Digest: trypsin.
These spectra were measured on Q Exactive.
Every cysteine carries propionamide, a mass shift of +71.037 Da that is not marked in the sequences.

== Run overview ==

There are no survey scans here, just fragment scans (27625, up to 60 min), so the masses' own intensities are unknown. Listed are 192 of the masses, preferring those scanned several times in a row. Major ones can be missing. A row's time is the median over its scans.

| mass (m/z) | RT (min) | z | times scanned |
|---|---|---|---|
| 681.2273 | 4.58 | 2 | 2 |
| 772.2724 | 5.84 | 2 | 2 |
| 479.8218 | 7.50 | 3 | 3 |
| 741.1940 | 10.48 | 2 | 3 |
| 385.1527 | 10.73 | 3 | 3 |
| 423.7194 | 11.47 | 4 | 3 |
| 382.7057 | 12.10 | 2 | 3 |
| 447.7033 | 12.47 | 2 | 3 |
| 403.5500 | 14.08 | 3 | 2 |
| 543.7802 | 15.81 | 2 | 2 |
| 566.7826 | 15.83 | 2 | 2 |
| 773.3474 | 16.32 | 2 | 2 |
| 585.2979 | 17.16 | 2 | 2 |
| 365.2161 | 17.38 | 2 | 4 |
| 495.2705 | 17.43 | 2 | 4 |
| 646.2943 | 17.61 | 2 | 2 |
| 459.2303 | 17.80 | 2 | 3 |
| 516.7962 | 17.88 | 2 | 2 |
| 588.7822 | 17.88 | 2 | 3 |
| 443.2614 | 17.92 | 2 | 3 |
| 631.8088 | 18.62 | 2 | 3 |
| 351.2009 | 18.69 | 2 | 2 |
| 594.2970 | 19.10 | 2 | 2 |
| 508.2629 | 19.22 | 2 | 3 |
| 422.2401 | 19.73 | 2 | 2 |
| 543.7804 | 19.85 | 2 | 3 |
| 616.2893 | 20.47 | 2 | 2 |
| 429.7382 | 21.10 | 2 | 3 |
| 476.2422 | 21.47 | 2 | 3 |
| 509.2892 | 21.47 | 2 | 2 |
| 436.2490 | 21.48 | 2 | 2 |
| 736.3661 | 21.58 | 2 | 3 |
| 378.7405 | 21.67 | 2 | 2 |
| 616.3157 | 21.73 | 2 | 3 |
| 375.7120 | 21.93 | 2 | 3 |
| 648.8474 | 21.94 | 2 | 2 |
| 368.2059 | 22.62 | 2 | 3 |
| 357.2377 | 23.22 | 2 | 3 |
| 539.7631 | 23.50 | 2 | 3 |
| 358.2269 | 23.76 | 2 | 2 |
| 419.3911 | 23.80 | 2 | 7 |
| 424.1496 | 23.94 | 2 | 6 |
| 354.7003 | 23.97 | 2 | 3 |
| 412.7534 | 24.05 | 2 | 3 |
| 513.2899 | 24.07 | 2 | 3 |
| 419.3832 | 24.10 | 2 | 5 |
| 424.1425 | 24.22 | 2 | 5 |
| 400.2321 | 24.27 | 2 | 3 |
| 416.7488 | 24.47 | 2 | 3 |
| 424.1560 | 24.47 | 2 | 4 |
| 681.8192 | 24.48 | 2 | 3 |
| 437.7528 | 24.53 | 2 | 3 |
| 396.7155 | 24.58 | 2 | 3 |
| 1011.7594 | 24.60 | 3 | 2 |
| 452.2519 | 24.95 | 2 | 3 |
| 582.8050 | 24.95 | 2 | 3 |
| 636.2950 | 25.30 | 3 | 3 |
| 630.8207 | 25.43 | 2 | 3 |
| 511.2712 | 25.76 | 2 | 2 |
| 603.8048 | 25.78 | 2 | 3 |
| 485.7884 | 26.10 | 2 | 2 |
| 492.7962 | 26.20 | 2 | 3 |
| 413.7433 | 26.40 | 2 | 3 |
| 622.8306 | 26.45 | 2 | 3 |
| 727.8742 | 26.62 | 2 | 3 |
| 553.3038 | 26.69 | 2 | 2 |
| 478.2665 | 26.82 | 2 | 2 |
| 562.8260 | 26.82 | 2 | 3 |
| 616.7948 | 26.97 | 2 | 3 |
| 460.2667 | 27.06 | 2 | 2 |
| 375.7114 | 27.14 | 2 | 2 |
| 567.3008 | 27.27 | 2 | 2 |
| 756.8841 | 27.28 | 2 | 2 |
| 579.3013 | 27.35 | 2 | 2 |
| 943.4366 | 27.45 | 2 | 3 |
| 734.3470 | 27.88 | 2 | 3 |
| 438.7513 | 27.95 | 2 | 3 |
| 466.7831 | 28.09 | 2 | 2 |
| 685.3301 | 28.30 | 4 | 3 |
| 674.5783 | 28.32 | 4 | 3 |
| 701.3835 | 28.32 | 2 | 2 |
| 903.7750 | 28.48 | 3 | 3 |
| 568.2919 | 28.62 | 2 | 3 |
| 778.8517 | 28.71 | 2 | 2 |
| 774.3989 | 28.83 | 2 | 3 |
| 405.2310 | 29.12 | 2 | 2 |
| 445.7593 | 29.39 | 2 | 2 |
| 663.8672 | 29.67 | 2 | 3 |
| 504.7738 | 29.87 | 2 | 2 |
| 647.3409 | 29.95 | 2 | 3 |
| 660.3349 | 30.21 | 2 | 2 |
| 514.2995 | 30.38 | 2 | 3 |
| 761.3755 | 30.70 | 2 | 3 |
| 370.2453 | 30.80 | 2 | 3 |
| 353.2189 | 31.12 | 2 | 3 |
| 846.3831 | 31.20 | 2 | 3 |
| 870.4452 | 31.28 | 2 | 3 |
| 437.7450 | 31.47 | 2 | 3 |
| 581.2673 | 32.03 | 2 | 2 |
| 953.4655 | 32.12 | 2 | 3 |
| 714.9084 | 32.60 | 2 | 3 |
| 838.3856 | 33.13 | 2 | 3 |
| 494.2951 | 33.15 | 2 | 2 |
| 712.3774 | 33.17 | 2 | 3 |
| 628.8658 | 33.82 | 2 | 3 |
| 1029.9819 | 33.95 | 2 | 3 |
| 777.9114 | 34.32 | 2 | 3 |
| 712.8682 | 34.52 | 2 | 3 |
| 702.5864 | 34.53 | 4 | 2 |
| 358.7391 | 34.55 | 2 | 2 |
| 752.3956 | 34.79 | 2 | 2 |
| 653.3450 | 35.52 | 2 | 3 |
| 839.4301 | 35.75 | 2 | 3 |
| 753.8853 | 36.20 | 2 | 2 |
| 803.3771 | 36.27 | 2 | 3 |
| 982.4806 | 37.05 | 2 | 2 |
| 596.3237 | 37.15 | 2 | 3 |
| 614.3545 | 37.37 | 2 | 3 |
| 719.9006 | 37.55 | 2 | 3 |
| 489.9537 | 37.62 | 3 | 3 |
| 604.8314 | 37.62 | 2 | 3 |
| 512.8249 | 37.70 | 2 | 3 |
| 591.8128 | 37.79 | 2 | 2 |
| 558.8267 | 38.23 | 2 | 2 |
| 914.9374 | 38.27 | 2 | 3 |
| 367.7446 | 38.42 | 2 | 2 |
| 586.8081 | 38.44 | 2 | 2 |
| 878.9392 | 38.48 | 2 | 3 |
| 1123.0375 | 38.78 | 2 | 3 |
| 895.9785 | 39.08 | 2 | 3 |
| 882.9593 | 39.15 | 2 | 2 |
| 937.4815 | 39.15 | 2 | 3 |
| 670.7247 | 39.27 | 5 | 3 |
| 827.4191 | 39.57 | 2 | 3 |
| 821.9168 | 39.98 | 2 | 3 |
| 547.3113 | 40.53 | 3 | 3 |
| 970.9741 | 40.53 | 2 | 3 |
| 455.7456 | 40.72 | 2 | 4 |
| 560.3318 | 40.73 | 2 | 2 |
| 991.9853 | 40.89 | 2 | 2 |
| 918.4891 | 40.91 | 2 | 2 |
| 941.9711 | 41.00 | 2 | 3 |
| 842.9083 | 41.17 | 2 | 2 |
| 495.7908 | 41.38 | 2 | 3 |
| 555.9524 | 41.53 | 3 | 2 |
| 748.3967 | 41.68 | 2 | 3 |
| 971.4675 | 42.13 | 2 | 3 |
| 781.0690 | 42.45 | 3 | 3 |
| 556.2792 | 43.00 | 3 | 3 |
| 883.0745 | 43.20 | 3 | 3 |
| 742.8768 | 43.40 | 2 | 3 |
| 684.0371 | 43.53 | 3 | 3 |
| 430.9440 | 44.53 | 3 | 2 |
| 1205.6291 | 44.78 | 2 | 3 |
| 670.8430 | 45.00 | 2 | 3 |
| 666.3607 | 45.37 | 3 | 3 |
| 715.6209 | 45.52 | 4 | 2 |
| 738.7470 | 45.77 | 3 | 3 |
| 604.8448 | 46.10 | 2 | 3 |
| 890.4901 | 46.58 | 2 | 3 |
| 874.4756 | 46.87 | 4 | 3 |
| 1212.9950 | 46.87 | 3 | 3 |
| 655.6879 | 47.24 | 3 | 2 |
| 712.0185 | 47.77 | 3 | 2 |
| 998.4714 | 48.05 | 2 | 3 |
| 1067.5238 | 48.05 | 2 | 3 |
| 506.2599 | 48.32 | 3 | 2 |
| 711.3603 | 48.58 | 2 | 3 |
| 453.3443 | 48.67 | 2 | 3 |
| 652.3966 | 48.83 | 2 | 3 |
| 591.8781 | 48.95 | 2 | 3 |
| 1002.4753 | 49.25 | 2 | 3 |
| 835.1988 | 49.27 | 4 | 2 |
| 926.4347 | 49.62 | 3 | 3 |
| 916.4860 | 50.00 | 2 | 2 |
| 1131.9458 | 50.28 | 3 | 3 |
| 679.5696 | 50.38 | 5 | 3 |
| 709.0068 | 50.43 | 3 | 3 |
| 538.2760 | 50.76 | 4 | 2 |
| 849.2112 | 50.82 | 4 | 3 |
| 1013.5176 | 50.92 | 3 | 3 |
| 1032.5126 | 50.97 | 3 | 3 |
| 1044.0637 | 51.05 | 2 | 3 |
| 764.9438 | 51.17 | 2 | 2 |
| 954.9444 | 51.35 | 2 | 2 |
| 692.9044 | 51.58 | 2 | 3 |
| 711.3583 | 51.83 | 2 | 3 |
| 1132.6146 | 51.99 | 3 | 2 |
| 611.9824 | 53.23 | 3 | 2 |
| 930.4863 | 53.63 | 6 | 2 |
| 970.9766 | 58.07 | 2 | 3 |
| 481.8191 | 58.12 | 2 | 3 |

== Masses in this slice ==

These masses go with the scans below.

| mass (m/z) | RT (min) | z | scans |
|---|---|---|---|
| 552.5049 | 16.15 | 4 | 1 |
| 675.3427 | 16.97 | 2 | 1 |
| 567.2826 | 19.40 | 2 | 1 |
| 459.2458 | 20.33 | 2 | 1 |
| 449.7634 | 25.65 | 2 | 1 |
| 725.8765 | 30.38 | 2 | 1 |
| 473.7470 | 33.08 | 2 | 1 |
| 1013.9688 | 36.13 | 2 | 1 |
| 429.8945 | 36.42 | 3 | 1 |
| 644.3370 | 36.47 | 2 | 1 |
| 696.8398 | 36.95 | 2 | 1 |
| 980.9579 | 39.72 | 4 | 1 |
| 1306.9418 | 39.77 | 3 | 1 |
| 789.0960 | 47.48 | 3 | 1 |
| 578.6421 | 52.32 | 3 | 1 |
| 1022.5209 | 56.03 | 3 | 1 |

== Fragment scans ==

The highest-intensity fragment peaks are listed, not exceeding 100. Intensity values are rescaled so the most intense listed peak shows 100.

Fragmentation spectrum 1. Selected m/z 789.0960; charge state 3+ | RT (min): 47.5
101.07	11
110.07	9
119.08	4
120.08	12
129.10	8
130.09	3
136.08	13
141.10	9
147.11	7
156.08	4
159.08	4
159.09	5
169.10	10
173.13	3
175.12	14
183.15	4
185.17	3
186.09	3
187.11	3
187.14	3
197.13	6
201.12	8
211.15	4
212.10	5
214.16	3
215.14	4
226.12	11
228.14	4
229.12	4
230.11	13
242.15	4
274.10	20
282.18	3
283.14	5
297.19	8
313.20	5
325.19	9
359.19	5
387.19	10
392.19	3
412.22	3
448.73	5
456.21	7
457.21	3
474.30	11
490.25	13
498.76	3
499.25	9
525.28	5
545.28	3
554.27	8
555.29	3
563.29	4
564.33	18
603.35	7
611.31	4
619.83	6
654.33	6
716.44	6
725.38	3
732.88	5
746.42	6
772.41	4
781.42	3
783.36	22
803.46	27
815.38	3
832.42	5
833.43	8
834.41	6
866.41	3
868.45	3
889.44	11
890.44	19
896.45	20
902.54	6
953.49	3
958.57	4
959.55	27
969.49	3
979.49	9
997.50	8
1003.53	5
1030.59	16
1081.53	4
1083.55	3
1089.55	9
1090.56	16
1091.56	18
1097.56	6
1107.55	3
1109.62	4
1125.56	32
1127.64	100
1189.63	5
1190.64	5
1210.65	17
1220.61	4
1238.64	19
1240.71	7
Best candidate: GVRPDEELTQLPAGVSLESIVR
Chance of being right: 0.99
Alternative assignments: none
Fragment annotation: imm Q = 101.07 | a2+ = 129.10 | int. PA-CO = 141.10 | int. PA = 169.10 | int. SL-CO = 173.13 | y1+ = 175.12 | int. LP-CO = 183.15 | int. VS = 187.11 | int. LT-CO = 187.14 | int. LT-H2O = 197.13 | int. SL = 201.12 | int. LP = 211.15 | int. TQ-H2O = 212.10 | int. QL-CO = 214.16 | int. LT = 215.14 | int. PAG = 226.12 | int. AGV = 228.14 | int. TQ = 230.11 | int. QL = 242.15 | int. LPA = 282.18 | b3+ = 313.20 | int. PAGV = 325.19 | b7++ = 392.19 | int. PAGVS = 412.22 | b8++ = 448.73 | y4+ = 474.30 | b9-H2O++ = 490.25 | b9++ = 499.25 | b5+ = 525.28 | b10-H2O++ = 554.27 | b10++ = 563.29 | y11++ = 564.33 | y5+ = 603.35 | b11-NH3++ = 611.31 | b11++ = 619.83 | b6+ = 654.33 | y6+ = 716.44 | b7+ = 783.36 | y7+ = 803.46 | a8+ = 868.45 | b8+ = 896.45 | y8+ = 902.54 | y9+ = 959.55 | b9-H2O+ = 979.49 | b9+ = 997.50 | y10+ = 1030.59 | a10+ = 1097.56 | b10-H2O+ = 1107.55 | y11-H2O+ = 1109.62 | b10+ = 1125.56 | y11+ = 1127.64 | a11+ = 1210.65 | b11+ = 1238.64

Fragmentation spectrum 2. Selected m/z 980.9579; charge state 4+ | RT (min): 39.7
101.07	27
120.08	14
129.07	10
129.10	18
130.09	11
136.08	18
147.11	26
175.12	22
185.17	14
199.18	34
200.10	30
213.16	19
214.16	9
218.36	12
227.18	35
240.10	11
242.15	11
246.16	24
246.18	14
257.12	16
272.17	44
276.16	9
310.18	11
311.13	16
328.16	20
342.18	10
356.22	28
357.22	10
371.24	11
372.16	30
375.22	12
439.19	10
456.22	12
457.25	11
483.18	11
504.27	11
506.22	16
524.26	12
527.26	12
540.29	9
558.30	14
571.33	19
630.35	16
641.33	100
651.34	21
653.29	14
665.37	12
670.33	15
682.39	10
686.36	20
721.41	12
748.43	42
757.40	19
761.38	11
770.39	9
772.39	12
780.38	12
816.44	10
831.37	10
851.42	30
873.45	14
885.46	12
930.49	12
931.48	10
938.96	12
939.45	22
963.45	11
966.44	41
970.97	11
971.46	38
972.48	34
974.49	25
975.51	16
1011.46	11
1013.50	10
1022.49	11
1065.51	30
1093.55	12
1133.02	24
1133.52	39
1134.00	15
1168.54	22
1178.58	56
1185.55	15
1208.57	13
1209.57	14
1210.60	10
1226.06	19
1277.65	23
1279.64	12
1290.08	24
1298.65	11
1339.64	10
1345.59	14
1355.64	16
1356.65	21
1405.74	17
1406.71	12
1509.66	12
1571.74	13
Best candidate: LLEMAQAQQAQQGADAGADNAAQKDDDVVDAEFEEVK as its M+2 isotope
Chance of being right: 0.95
Alternative assignments: none
Fragment annotation: imm Q = 101.07 | imm F = 120.08 | y1-H2O+ = 129.10 | y1-NH3+ = 130.09 | y1+ = 147.11 | a2+ = 199.18 | int. AGA = 200.10 | b2+ = 227.18 | y2+ = 246.18 | int. QGA = 257.12 | int. QAQ = 328.16 | b3+ = 356.22 | y3-H2O+ = 357.22 | y3+ = 375.22 | int. QAQQ = 456.22 | y4+ = 504.27 | y9-H2O++ = 524.26 | b5-H2O+ = 540.29 | b5+ = 558.30 | y5+ = 651.34 | b6+ = 686.36 | b7+ = 757.40 | y6+ = 780.38 | y7+ = 851.42 | b8+ = 885.46 | y8+ = 966.44 | y18++ = 1011.46 | b9+ = 1013.50 | y9+ = 1065.51 | y21++ = 1133.02 | y21++ 13C = 1133.52 | y22++ = 1168.54 | y23++ = 1226.06 | y25++ = 1290.08 | y26-NH3++ = 1345.59 | y13+ = 1509.66

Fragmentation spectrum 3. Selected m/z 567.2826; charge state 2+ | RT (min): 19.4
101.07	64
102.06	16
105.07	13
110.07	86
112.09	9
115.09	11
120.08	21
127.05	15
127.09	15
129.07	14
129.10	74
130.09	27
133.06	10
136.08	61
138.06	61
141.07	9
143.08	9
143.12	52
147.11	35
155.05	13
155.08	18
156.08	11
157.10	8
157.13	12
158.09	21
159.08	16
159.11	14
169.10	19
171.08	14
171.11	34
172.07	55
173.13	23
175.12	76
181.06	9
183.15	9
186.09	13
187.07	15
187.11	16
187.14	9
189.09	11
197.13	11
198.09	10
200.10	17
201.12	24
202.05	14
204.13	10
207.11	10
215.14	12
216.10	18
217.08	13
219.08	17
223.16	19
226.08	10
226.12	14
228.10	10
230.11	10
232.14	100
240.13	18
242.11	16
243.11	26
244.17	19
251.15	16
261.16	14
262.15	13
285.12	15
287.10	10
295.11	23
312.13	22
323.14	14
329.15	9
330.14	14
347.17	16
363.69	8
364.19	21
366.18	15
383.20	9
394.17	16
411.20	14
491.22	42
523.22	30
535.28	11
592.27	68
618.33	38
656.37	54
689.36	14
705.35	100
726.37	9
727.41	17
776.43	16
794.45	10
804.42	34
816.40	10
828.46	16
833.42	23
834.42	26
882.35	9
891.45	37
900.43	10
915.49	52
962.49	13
Best candidate: GNASVLTGSN(+0.98)GR
Chance of being right: 0.98
Alternative assignments: none
Fragment annotation: imm R-NH3 = 112.09 | b2-NH3+ = 155.05 | y1-NH3+ = 158.09 | b2+ = 172.07 | y1+ = 175.12 | b3-NH3+ = 226.08 | y2+ = 232.14 | b3+ = 243.11 | b4-H2O+ = 312.13 | b4+ = 330.14 | y3+ = 347.17 | b5-H2O+ = 411.20 | y5+ = 491.22 | y6+ = 592.27 | y7+ = 705.35 | y8+ = 804.42 | y9+ = 891.45 | y10+ = 962.49

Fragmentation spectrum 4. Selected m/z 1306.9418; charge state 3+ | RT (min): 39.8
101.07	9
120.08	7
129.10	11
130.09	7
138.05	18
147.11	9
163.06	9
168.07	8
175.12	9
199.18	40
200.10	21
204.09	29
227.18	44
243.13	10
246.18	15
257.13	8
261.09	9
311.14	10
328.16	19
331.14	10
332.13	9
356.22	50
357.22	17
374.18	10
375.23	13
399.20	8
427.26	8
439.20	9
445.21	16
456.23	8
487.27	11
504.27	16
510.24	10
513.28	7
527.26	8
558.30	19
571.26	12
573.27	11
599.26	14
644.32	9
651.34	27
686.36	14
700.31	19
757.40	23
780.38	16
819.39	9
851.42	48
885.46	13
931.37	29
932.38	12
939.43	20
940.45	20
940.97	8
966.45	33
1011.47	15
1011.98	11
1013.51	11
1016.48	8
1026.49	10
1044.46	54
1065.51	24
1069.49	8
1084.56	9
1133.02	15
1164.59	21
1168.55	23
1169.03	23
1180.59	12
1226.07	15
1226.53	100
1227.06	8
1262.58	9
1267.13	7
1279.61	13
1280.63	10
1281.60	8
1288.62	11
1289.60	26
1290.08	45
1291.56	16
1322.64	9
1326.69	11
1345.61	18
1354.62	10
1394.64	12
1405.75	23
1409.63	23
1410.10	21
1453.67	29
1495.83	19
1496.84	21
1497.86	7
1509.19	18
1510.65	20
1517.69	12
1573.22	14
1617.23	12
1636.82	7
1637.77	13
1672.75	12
Best candidate: LLEMAQAQQAQQGADAGADNAAQKDDDVVDAEFEEVK
Chance of being right: 0.99
Alternative assignments: none
Fragment annotation: imm Q = 101.07 | imm F = 120.08 | y1-H2O+ = 129.10 | y1-NH3+ = 130.09 | y1+ = 147.11 | a2+ = 199.18 | int. AQ = 200.10 | b2+ = 227.18 | int. LE = 243.13 | y2+ = 246.18 | int. QQ = 257.13 | int. EM = 261.09 | int. QAQ = 328.16 | int. MAQ = 331.14 | int. EMA = 332.13 | b3+ = 356.22 | y3-H2O+ = 357.22 | int. LEM = 374.18 | y3+ = 375.23 | int. LEMA = 445.21 | int. QAQQ = 456.23 | b4+ = 487.27 | y4+ = 504.27 | b5+ = 558.30 | y5+ = 651.34 | b6+ = 686.36 | b7+ = 757.40 | y6+ = 780.38 | y14++ = 819.39 | y7+ = 851.42 | b8+ = 885.46 | y8+ = 966.45 | y18++ = 1011.47 | b9+ = 1013.51 | y9+ = 1065.51 | b10+ = 1084.56 | y21++ = 1133.02 | y10+ = 1164.59 | y22++ = 1168.55 | y23++ = 1226.07 | y11-NH3+ = 1262.58 | y11+ = 1279.61 | y25++ = 1290.08 | b12-H2O+ = 1322.64 | y26-NH3++ = 1345.61 | y12+ = 1394.64 | y27-NH3++ = 1409.63 | y28++ = 1453.67 | y29-NH3++ = 1509.19 | y29++ = 1517.69 | y30-NH3++ = 1573.22 | y31++ = 1617.23 | y14+ = 1637.77 | y32-NH3++ = 1672.75

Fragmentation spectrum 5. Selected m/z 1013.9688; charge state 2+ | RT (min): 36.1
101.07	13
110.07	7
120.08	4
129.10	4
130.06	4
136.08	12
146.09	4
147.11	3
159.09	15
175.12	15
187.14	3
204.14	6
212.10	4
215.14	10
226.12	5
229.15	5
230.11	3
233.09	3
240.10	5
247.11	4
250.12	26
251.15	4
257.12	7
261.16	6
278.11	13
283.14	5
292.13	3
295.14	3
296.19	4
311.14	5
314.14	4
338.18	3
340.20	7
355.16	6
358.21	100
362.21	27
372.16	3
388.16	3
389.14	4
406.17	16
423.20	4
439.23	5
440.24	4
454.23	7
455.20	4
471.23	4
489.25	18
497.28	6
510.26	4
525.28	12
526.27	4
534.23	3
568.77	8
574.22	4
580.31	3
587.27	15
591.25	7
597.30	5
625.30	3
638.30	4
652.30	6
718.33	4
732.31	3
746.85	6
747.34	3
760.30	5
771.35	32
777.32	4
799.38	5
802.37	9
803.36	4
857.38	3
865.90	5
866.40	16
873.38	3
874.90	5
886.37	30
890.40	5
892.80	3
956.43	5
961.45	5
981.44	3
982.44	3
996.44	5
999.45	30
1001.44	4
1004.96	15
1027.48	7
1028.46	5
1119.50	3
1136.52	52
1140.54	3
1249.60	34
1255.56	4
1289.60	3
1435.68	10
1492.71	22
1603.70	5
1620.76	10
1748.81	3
Best candidate: NYQQGWLHIDCSATYR as its M+1 isotope
Chance of being right: 0.99
Alternative assignments: none
Fragment annotation: imm Q = 101.07 | imm H = 110.07 | imm Y = 136.08 | imm W = 159.09 | y1+ = 175.12 | a2+ = 250.12 | int. LH = 251.15 | int. QQ = 257.12 | b2+ = 278.11 | int. YQ = 292.13 | int. QQG = 314.14 | y2+ = 338.18 | int. QGW = 372.16 | b3-H2O+ = 388.16 | b3-NH3+ = 389.14 | b3+ = 406.17 | y3+ = 439.23 | y4+ = 510.26 | b4+ = 534.23 | y9++ = 568.77 | b5-NH3+ = 574.22 | b5+ = 591.25 | y5+ = 597.30 | y10++ = 625.30 | y11++ = 718.33 | y12++ = 746.85 | b6-NH3+ = 760.30 | y6+ = 771.35 | b6+ = 777.32 | y13-NH3++ = 802.37 | y14-H2O++ = 865.90 | y14-NH3++ = 866.40 | b7-NH3+ = 873.38 | y14++ = 874.90 | y7+ = 886.37 | b7+ = 890.40 | y15++ = 956.43 | y8-H2O+ = 981.44 | y8-NH3+ = 982.44 | y8+ = 999.45 | p-NH3++ = 1004.96 | b8+ = 1027.48 | y9-NH3+ = 1119.50 | y9+ = 1136.52 | b9+ = 1140.54 | y10+ = 1249.60 | b10+ = 1255.56 | y11+ = 1435.68 | y12+ = 1492.71 | y13+ = 1620.76 | y14+ = 1748.81

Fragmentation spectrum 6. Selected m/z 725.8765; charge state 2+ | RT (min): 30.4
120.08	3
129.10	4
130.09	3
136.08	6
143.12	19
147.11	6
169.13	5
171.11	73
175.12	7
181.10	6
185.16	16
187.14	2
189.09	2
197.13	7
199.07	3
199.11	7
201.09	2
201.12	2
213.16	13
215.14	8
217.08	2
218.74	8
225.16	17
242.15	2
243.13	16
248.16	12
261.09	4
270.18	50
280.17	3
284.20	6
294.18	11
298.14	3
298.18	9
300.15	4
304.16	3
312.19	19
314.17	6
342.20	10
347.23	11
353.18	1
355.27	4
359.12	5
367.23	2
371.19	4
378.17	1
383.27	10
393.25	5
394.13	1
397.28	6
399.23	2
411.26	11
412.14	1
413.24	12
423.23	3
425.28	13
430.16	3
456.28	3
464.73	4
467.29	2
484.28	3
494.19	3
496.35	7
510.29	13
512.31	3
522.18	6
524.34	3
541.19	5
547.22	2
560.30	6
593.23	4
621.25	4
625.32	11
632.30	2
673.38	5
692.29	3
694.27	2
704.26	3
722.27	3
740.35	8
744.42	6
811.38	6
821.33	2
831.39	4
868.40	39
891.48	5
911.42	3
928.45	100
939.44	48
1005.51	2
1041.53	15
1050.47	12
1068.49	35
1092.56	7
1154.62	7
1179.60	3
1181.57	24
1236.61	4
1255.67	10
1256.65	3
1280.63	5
Best candidate: VAVLEAGADDYVTK
Chance of being right: 0.99
Alternative assignments: none
Fragment annotation: y1-H2O+ = 129.10 | y1-NH3+ = 130.09 | imm Y = 136.08 | a2+ = 143.12 | y1+ = 147.11 | b2+ = 171.11 | int. VL-CO = 185.16 | int. EA = 201.09 | int. VT = 201.12 | int. VL = 213.16 | int. LE-CO = 215.14 | int. LE = 243.13 | y2+ = 248.16 | b3+ = 270.18 | int. AVL = 284.20 | int. LEA = 314.17 | int. VLE = 342.20 | y3+ = 347.23 | a4+ = 355.27 | int. GADD = 359.12 | int. LEAG = 371.19 | int. DYV = 378.17 | b4+ = 383.27 | int. DDY = 394.13 | int. AVLE = 413.24 | y4+ = 510.29 | b5+ = 512.31 | y5+ = 625.32 | y6+ = 740.35 | y7+ = 811.38 | y8+ = 868.40 | y9+ = 939.44 | y10-H2O+ = 1050.47 | y10+ = 1068.49 | y11+ = 1181.57 | y12+ = 1280.63

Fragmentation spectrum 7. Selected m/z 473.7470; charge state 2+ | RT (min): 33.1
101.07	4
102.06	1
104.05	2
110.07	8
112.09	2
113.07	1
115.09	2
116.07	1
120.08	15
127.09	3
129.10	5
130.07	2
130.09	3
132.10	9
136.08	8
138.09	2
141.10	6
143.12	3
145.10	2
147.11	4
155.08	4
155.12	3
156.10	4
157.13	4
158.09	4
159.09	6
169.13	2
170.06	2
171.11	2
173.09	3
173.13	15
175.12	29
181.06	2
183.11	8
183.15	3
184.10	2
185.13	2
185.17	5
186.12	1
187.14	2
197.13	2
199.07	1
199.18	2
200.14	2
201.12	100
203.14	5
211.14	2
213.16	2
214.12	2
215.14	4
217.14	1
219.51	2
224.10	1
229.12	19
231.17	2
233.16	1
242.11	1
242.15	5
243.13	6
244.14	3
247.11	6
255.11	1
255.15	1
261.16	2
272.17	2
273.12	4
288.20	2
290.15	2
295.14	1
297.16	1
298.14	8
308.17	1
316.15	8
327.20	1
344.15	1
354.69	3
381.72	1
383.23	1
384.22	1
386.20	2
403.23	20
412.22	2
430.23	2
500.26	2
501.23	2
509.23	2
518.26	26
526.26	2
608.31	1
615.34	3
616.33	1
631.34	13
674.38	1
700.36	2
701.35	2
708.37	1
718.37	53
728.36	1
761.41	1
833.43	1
Best candidate: DLSIDLDR
Chance of being right: 0.95
Alternative assignments: none
Fragment annotation: imm R-NH3 = 112.09 | y1-NH3+ = 158.09 | y1+ = 175.12 | a2+ = 201.12 | b2+ = 229.12 | y2-NH3+ = 273.12 | y2+ = 290.15 | b3-H2O+ = 298.14 | b3+ = 316.15 | int. DLD = 344.15 | y3-NH3+ = 386.20 | y3+ = 403.23 | y4-NH3+ = 501.23 | y4+ = 518.26 | b5-H2O+ = 526.26 | y5+ = 631.34 | y6-H2O+ = 700.36 | y6-NH3+ = 701.35 | y6+ = 718.37

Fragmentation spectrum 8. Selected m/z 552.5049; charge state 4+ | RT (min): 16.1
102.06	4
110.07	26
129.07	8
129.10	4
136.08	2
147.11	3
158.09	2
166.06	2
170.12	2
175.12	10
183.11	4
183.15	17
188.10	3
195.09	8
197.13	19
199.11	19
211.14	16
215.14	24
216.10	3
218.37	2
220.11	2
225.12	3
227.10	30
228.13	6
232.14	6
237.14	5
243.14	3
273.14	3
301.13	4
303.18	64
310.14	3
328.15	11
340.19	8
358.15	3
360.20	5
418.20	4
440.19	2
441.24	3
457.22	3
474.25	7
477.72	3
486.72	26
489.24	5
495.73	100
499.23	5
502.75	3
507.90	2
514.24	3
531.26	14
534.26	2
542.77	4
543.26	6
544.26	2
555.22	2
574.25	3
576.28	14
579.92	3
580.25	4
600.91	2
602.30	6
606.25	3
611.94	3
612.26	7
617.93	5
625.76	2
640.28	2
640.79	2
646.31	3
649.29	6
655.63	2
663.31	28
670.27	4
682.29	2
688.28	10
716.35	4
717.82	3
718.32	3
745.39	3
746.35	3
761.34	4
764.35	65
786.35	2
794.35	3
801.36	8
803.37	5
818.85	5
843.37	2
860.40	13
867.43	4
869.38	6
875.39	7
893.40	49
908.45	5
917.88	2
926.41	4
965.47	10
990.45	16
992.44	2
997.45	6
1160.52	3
Best candidate: EILNTDSHHYHGSNAGNQGR
Chance of being right: 0.99
Alternative assignments: none
Fragment annotation: a1+ = 102.06 | imm H = 110.07 | imm Y = 136.08 | y1-NH3+ = 158.09 | y1+ = 175.12 | a2+ = 215.14 | b2-H2O+ = 225.12 | y2+ = 232.14 | b2+ = 243.14 | int. YHG = 358.15 | y3+ = 360.20 | y4-NH3+ = 457.22 | y4+ = 474.25 | y10++ = 499.23 | y14+++ = 507.90 | y5-NH3+ = 514.24 | y5+ = 531.26 | y16+++ = 579.92 | y16+++ 13C = 580.25 | y6+ = 602.30 | y17+++ = 617.93 | y12-H2O++ = 640.28 | y12-NH3++ = 640.79 | y12++ = 649.29 | y18+++ = 655.63 | y7+ = 716.35 | y13++ = 717.82 | y13++ 13C = 718.32 | y14++ = 761.34 | y8-NH3+ = 786.35 | b14-H2O++ = 794.35 | y8+ = 803.37 | y15++ = 818.85 | y9-NH3+ = 843.37 | y9+ = 860.40 | y16++ = 869.38 | b8-NH3+ = 893.40 | y17-NH3++ = 917.88 | y17++ = 926.41 | y10+ = 997.45 | y11+ = 1160.52

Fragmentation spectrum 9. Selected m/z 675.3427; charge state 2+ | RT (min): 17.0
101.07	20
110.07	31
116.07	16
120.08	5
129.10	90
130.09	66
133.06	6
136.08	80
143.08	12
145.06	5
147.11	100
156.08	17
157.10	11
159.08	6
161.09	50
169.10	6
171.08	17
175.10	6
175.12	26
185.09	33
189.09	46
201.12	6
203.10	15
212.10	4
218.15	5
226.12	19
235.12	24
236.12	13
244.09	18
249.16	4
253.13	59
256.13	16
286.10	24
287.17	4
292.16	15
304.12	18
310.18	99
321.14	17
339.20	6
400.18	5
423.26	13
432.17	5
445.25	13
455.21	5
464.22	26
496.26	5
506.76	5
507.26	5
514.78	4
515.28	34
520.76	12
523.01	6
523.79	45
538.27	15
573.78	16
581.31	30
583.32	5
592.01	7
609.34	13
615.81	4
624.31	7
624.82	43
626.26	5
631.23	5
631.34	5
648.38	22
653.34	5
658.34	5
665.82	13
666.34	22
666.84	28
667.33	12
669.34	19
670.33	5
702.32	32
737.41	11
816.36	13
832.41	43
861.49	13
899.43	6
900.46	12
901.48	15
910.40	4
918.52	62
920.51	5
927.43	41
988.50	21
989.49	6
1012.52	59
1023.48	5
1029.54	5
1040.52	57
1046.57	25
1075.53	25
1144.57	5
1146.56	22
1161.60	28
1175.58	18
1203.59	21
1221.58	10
Best candidate: TSDQGGRPQIYK
Chance of being right: 0.99
Alternative assignments: none
Fragment annotation: imm Q = 101.07 | y1-H2O+ = 129.10 | y1-NH3+ = 130.09 | imm Y = 136.08 | y1+ = 147.11 | a2+ = 161.09 | b2-H2O+ = 171.08 | b2+ = 189.09 | int. PQ = 226.12 | int. DQ = 244.09 | b3-H2O+ = 286.10 | y2-H2O+ = 292.16 | b3+ = 304.12 | y2+ = 310.18 | int. PQI = 339.20 | b8++ = 400.18 | y3+ = 423.26 | b4+ = 432.17 | b9-H2O++ = 455.21 | b9++ = 464.22 | y9-NH3++ = 515.28 | b10++ = 520.76 | y9++ = 523.79 | y10++ = 581.31 | y11-H2O++ = 615.81 | y11++ = 624.82 | y5-NH3+ = 631.34 | y5+ = 648.38 | p-H2O++ = 666.34 | p-NH3++ = 666.84 | b7+ = 702.32 | y7+ = 861.49 | a9+ = 899.43 | y8-NH3+ = 901.48 | b9-NH3+ = 910.40 | y8+ = 918.52 | b9+ = 927.43 | a10+ = 1012.52 | b10-NH3+ = 1023.48 | y9-NH3+ = 1029.54 | b10+ = 1040.52 | y9+ = 1046.57 | y10-NH3+ = 1144.57 | y10+ = 1161.60 | a11+ = 1175.58 | b11+ = 1203.59

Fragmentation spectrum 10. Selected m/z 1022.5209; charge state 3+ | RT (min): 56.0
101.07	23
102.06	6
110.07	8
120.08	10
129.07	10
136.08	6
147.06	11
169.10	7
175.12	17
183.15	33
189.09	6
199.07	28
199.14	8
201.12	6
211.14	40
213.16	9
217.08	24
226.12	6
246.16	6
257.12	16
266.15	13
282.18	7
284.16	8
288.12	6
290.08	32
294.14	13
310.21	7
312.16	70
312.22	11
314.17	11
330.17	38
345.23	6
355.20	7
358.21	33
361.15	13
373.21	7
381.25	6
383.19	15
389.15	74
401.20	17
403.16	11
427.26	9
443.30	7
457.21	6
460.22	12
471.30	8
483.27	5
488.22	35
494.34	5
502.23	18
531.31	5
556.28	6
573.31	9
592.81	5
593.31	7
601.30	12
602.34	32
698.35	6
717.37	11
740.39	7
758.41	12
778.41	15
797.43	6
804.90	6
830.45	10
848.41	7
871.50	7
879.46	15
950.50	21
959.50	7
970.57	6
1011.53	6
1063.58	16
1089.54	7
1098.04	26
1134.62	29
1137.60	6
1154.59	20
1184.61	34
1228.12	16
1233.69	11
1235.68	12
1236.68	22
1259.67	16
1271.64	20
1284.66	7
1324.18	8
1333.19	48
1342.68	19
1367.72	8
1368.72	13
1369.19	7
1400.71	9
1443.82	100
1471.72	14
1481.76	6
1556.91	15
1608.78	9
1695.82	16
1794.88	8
Best candidate: ESLAPLFIGTEIVSHEASPQEIDAWVAR
Chance of being right: 0.90
Alternative assignments: none
Fragment annotation: imm Q = 101.07 | a1+ = 102.06 | imm H = 110.07 | imm F = 120.08 | int. AP = 169.10 | y1+ = 175.12 | int. PL-CO = 183.15 | a2+ = 189.09 | b2-H2O+ = 199.07 | int. SL = 201.12 | int. PL = 211.14 | int. IV = 213.16 | b2+ = 217.08 | int. PQ = 226.12 | y2+ = 246.16 | int. LAP = 282.18 | int. GTE = 288.12 | b3-H2O+ = 312.16 | b3+ = 330.17 | y3+ = 345.23 | int. PLF = 358.21 | a4+ = 373.21 | b4-H2O+ = 383.19 | b4+ = 401.20 | int. PLFI = 471.30 | y4+ = 531.31 | y10++ = 592.81 | y10++ 13C = 593.31 | y5+ = 602.34 | y6+ = 717.37 | b7+ = 758.41 | y14++ = 804.90 | y7+ = 830.45 | y15++ = 848.41 | b8+ = 871.50 | y26+++ = 950.50 | y8+ = 959.50 | y20-NH3++ = 1089.54 | y20++ = 1098.04 | y21++ = 1154.59 | y10+ = 1184.61 | y22++ = 1228.12 | y11+ = 1271.64 | y23++ = 1284.66 | y24-H2O++ = 1324.18 | y24++ = 1333.19 | y12+ = 1342.68 | y25++ = 1368.72 | y13+ = 1471.72 | y14+ = 1608.78 | y15+ = 1695.82 | y16+ = 1794.88

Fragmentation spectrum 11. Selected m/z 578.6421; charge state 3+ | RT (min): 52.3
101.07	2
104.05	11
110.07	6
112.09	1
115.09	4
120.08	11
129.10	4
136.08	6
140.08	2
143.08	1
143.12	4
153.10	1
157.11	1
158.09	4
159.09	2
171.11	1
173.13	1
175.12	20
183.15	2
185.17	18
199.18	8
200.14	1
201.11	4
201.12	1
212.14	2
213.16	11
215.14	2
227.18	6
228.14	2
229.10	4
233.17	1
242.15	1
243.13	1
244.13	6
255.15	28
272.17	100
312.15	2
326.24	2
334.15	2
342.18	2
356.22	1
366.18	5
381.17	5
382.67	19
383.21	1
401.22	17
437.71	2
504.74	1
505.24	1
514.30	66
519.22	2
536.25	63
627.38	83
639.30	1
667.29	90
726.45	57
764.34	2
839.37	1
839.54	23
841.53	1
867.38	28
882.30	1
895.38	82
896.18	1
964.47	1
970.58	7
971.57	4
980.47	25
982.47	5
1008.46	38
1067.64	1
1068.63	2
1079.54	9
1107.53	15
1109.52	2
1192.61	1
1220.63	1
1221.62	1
Best candidate: RYTDMPMLVLLEPR
Chance of being right: 0.99
Alternative assignments: none
Fragment annotation: imm M = 104.05 | imm R-NH3 = 112.09 | imm Y = 136.08 | y1-H2O+ = 157.11 | y1-NH3+ = 158.09 | y1+ = 175.12 | int. LV-CO = 185.17 | int. LL-CO = 199.18 | int. MP-CO = 201.11 | int. LV = 213.16 | int. LE-CO = 215.14 | int. LL = 227.18 | int. MP = 229.10 | int. LE = 243.13 | y2-NH3+ = 255.15 | y2+ = 272.17 | int. LVL = 326.24 | b5++ = 334.15 | int. PML = 342.18 | int. LLE = 356.22 | b6++ = 382.67 | y3+ = 401.22 | b8++ = 504.74 | y4+ = 514.30 | b4-NH3+ = 519.22 | b4+ = 536.25 | y5+ = 627.38 | a5+ = 639.30 | b5+ = 667.29 | y6+ = 726.45 | b6+ = 764.34 | y7+ = 839.54 | a7+ = 867.38 | b7+ = 895.38 | y8+ = 970.58 | a8+ = 980.47 | b8+ = 1008.46 | y9+ = 1067.64 | a9+ = 1079.54 | b9+ = 1107.53

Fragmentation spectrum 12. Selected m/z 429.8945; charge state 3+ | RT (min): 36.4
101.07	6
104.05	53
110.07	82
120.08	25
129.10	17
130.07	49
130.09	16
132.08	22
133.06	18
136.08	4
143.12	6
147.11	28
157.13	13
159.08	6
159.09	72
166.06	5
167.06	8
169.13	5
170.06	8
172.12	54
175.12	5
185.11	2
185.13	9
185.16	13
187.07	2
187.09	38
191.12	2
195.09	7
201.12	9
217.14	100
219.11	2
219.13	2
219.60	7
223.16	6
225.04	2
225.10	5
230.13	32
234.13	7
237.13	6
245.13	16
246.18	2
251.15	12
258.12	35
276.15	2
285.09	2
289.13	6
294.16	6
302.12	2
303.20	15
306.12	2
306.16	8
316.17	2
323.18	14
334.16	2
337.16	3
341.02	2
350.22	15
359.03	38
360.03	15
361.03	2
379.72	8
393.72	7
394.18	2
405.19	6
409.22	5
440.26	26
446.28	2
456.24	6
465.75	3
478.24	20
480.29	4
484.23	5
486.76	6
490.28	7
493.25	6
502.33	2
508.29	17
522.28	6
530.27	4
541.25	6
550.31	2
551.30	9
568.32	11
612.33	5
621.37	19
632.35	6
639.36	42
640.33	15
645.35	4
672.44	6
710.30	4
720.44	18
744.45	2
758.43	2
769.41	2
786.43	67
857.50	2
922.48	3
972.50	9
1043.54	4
Best candidate: MLAWFAQHGVK
Chance of being right: 0.99
Alternative assignments: none
Fragment annotation: imm Q = 101.07 | imm M = 104.05 | imm H = 110.07 | imm F = 120.08 | y1-H2O+ = 129.10 | y1-NH3+ = 130.09 | y1+ = 147.11 | int. LA-CO = 157.13 | imm W = 159.09 | int. LA = 185.13 | int. FA-CO = 191.12 | int. HG = 195.09 | a2+ = 217.14 | int. FA = 219.11 | int. AW-CO = 230.13 | b2+ = 245.13 | y2+ = 246.18 | int. AW = 258.12 | y5-NH3++ = 276.15 | int. HGV = 294.16 | y3+ = 303.20 | int. WF-CO = 306.16 | b3+ = 316.17 | int. WF = 334.16 | int. AQH = 337.16 | y7++ = 393.72 | int. AWF = 405.19 | y4+ = 440.26 | y8-NH3++ = 478.24 | b4-H2O+ = 484.23 | y8++ = 486.76 | y9++ = 522.28 | y5-NH3+ = 551.30 | y5+ = 568.32 | y6+ = 639.36 | y7-NH3+ = 769.41 | y7+ = 786.43 | y8+ = 972.50 | y9+ = 1043.54

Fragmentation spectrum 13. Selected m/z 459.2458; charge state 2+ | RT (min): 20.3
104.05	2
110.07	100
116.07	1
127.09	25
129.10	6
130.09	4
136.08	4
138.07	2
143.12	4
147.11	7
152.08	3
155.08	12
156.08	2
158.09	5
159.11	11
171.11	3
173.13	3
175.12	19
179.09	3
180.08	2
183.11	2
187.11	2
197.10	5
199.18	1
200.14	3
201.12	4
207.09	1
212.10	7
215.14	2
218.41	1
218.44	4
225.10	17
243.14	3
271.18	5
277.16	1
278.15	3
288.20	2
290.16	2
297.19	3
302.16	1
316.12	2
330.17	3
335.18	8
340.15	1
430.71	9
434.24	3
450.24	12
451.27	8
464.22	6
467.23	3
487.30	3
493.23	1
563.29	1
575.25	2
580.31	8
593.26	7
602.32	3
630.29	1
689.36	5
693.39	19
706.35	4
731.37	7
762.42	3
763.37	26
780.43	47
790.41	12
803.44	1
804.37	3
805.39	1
Best candidate: HSIEYLR
Chance of being right: 0.99
Alternative assignments: none
Fragment annotation: imm H = 110.07 | imm Y = 136.08 | y1-NH3+ = 158.09 | int. SI-CO = 173.13 | y1+ = 175.12 | int. SI-H2O = 183.11 | a2+ = 197.10 | int. SI = 201.12 | b2-H2O+ = 207.09 | int. IE-CO = 215.14 | b2+ = 225.10 | int. IE = 243.14 | y2-NH3+ = 271.18 | int. YL = 277.16 | y2+ = 288.20 | int. SIE = 330.17 | y3-NH3+ = 434.24 | p-H2O++ = 450.24 | y3+ = 451.27 | b4+ = 467.23 | int. SIEY = 493.23 | y4+ = 580.31 | b5+ = 630.29 | y5+ = 693.39 | y6-H2O+ = 762.42 | y6+ = 780.43
Another precursor seems to contribute: GPGLEEGMK, 2+, precursor 459.22. Ions: y1+ = 147.11 | b2+ = 155.08 | b3+ = 212.10 | y2+ = 278.15 | y3+ = 335.18 | y4+ = 464.22 | y5+ = 593.26 | y6+ = 706.35 | y7+ = 763.37

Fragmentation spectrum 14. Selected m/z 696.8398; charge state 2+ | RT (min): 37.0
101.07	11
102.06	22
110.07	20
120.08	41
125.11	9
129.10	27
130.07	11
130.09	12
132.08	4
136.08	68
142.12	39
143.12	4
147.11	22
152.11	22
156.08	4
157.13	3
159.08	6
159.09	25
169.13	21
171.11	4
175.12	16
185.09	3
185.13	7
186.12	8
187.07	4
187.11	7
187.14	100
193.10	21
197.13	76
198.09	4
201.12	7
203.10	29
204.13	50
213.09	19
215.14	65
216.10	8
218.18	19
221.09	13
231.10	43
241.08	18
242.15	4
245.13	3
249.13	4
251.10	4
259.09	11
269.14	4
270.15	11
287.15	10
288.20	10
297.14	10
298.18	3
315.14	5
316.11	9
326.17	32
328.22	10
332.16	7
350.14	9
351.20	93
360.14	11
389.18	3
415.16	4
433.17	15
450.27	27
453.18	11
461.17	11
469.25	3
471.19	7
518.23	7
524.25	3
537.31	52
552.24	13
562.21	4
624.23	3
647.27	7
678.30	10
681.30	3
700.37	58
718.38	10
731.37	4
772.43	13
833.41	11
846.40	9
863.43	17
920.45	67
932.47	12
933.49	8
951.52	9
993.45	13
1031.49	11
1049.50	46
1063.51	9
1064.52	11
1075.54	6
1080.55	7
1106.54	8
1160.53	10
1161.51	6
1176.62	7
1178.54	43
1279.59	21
Best candidate: LTEEGYYSVFGK
Chance of being right: 0.99
Alternative assignments: none
Fragment annotation: imm E = 102.06 | imm F = 120.08 | y1-H2O+ = 129.10 | y1-NH3+ = 130.09 | imm Y = 136.08 | y1+ = 147.11 | int. EG-CO = 159.08 | y2-H2O+ = 186.12 | int. EG = 187.07 | y2-NH3+ = 187.11 | a2+ = 187.14 | int. GY-CO = 193.10 | b2-H2O+ = 197.13 | int. TE-CO = 203.10 | y2+ = 204.13 | int. TE-H2O = 213.09 | b2+ = 215.14 | int. GY = 221.09 | int. TE = 231.10 | int. EE-H2O = 241.08 | int. YS = 251.10 | int. EE = 259.09 | int. EEG = 316.11 | b3-H2O+ = 326.17 | int. EGY = 350.14 | y3+ = 351.20 | int. TEE = 360.14 | y4+ = 450.27 | int. GYYS = 471.19 | y5+ = 537.31 | y6+ = 700.37 | y7+ = 863.43 | y8+ = 920.45 | y9-H2O+ = 1031.49 | y9+ = 1049.50 | y10-H2O+ = 1160.53 | y10-NH3+ = 1161.51 | y10+ = 1178.54 | y11+ = 1279.59

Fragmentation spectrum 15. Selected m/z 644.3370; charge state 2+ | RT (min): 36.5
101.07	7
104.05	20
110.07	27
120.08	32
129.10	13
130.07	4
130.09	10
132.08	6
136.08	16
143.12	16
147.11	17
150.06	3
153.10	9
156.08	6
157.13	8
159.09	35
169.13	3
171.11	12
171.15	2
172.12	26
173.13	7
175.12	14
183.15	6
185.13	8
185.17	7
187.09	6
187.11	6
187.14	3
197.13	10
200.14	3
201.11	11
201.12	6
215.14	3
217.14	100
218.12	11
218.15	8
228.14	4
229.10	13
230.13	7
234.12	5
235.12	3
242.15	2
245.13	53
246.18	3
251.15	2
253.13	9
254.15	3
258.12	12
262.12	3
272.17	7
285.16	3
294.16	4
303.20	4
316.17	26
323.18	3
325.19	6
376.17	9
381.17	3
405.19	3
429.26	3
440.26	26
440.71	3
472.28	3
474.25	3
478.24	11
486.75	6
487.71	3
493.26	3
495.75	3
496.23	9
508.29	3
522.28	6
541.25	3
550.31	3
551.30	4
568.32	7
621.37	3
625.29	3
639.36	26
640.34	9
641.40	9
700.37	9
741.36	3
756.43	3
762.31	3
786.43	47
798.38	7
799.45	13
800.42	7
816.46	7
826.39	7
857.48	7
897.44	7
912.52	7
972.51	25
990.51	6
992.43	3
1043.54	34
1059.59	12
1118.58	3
The same neutral mass as scan 12, at another charge and at about the same time. Recurring here: scan 12's y4+, y5+, y6+, y7+, y8+, y8++, y9+ and y9++.
Best candidate: MLAWFAQHGVK
Chance of being right: 0.99
Alternative assignments: none
Fragment annotation: imm Q = 101.07 | imm M = 104.05 | imm H = 110.07 | imm F = 120.08 | y1-H2O+ = 129.10 | y1-NH3+ = 130.09 | y1+ = 147.11 | int. LA-CO = 157.13 | imm W = 159.09 | int. LA = 185.13 | a2+ = 217.14 | int. AW-CO = 230.13 | b2+ = 245.13 | y2+ = 246.18 | int. AW = 258.12 | int. HGV = 294.16 | y3+ = 303.20 | b3+ = 316.17 | int. AWF = 405.19 | y4+ = 440.26 | y8-NH3++ = 478.24 | y8++ = 486.75 | y9++ = 522.28 | y5-NH3+ = 551.30 | y5+ = 568.32 | y6+ = 639.36 | y7+ = 786.43 | y8+ = 972.51 | y9+ = 1043.54

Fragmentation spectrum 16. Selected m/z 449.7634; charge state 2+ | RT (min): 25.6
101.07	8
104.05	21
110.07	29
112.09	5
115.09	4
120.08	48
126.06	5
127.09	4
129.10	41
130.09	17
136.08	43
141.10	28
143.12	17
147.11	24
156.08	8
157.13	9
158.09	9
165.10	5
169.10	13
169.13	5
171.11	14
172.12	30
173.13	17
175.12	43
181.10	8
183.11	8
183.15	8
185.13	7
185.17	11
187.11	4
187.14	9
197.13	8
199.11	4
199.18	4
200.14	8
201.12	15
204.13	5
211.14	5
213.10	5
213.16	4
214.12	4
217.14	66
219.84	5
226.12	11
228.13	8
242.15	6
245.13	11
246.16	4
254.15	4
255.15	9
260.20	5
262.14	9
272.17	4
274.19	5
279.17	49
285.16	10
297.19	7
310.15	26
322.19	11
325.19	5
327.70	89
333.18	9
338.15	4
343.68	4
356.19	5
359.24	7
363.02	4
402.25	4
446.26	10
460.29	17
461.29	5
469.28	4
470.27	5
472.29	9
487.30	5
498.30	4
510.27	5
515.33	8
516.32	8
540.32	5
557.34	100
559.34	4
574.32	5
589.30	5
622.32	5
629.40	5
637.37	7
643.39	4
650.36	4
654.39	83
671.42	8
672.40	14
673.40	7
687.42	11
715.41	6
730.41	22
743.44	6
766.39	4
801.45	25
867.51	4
Best candidate: MLPPTIAR
Chance of being right: 0.99
Alternative assignments: none
Fragment annotation: imm M = 104.05 | imm R-NH3 = 112.09 | y1-NH3+ = 158.09 | y1+ = 175.12 | a2+ = 217.14 | b2+ = 245.13 | y2+ = 246.16 | y5++ = 279.17 | y6++ = 327.70 | y3+ = 359.24 | y4+ = 460.29 | y5-NH3+ = 540.32 | y5+ = 557.34 | y6-NH3+ = 637.37 | y6+ = 654.39

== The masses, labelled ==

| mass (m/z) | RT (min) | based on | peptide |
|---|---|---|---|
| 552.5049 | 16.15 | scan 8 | EILNTDSHHYHGSNAGNQGR |
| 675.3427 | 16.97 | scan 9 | TSDQGGRPQIYK |
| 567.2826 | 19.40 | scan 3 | GNASVLTGSN(+0.98)GR |
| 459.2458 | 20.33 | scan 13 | HSIEYLR |
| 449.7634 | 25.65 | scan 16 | MLPPTIAR |
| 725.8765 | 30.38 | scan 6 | VAVLEAGADDYVTK |
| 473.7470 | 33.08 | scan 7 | DLSIDLDR |
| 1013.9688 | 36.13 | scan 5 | NYQQGWLHIDCSATYR as its M+1 isotope |
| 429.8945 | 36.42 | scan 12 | MLAWFAQHGVK |
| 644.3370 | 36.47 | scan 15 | MLAWFAQHGVK |
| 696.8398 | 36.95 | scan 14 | LTEEGYYSVFGK |
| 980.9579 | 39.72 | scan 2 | LLEMAQAQQAQQGADAGADNAAQKDDDVVDAEFEEVK as its M+2 isotope |
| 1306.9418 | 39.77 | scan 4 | LLEMAQAQQAQQGADAGADNAAQKDDDVVDAEFEEVK |
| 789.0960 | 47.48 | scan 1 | GVRPDEELTQLPAGVSLESIVR |
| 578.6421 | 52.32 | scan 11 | RYTDMPMLVLLEPR |
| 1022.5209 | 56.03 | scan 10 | ESLAPLFIGTEIVSHEASPQEIDAWVAR |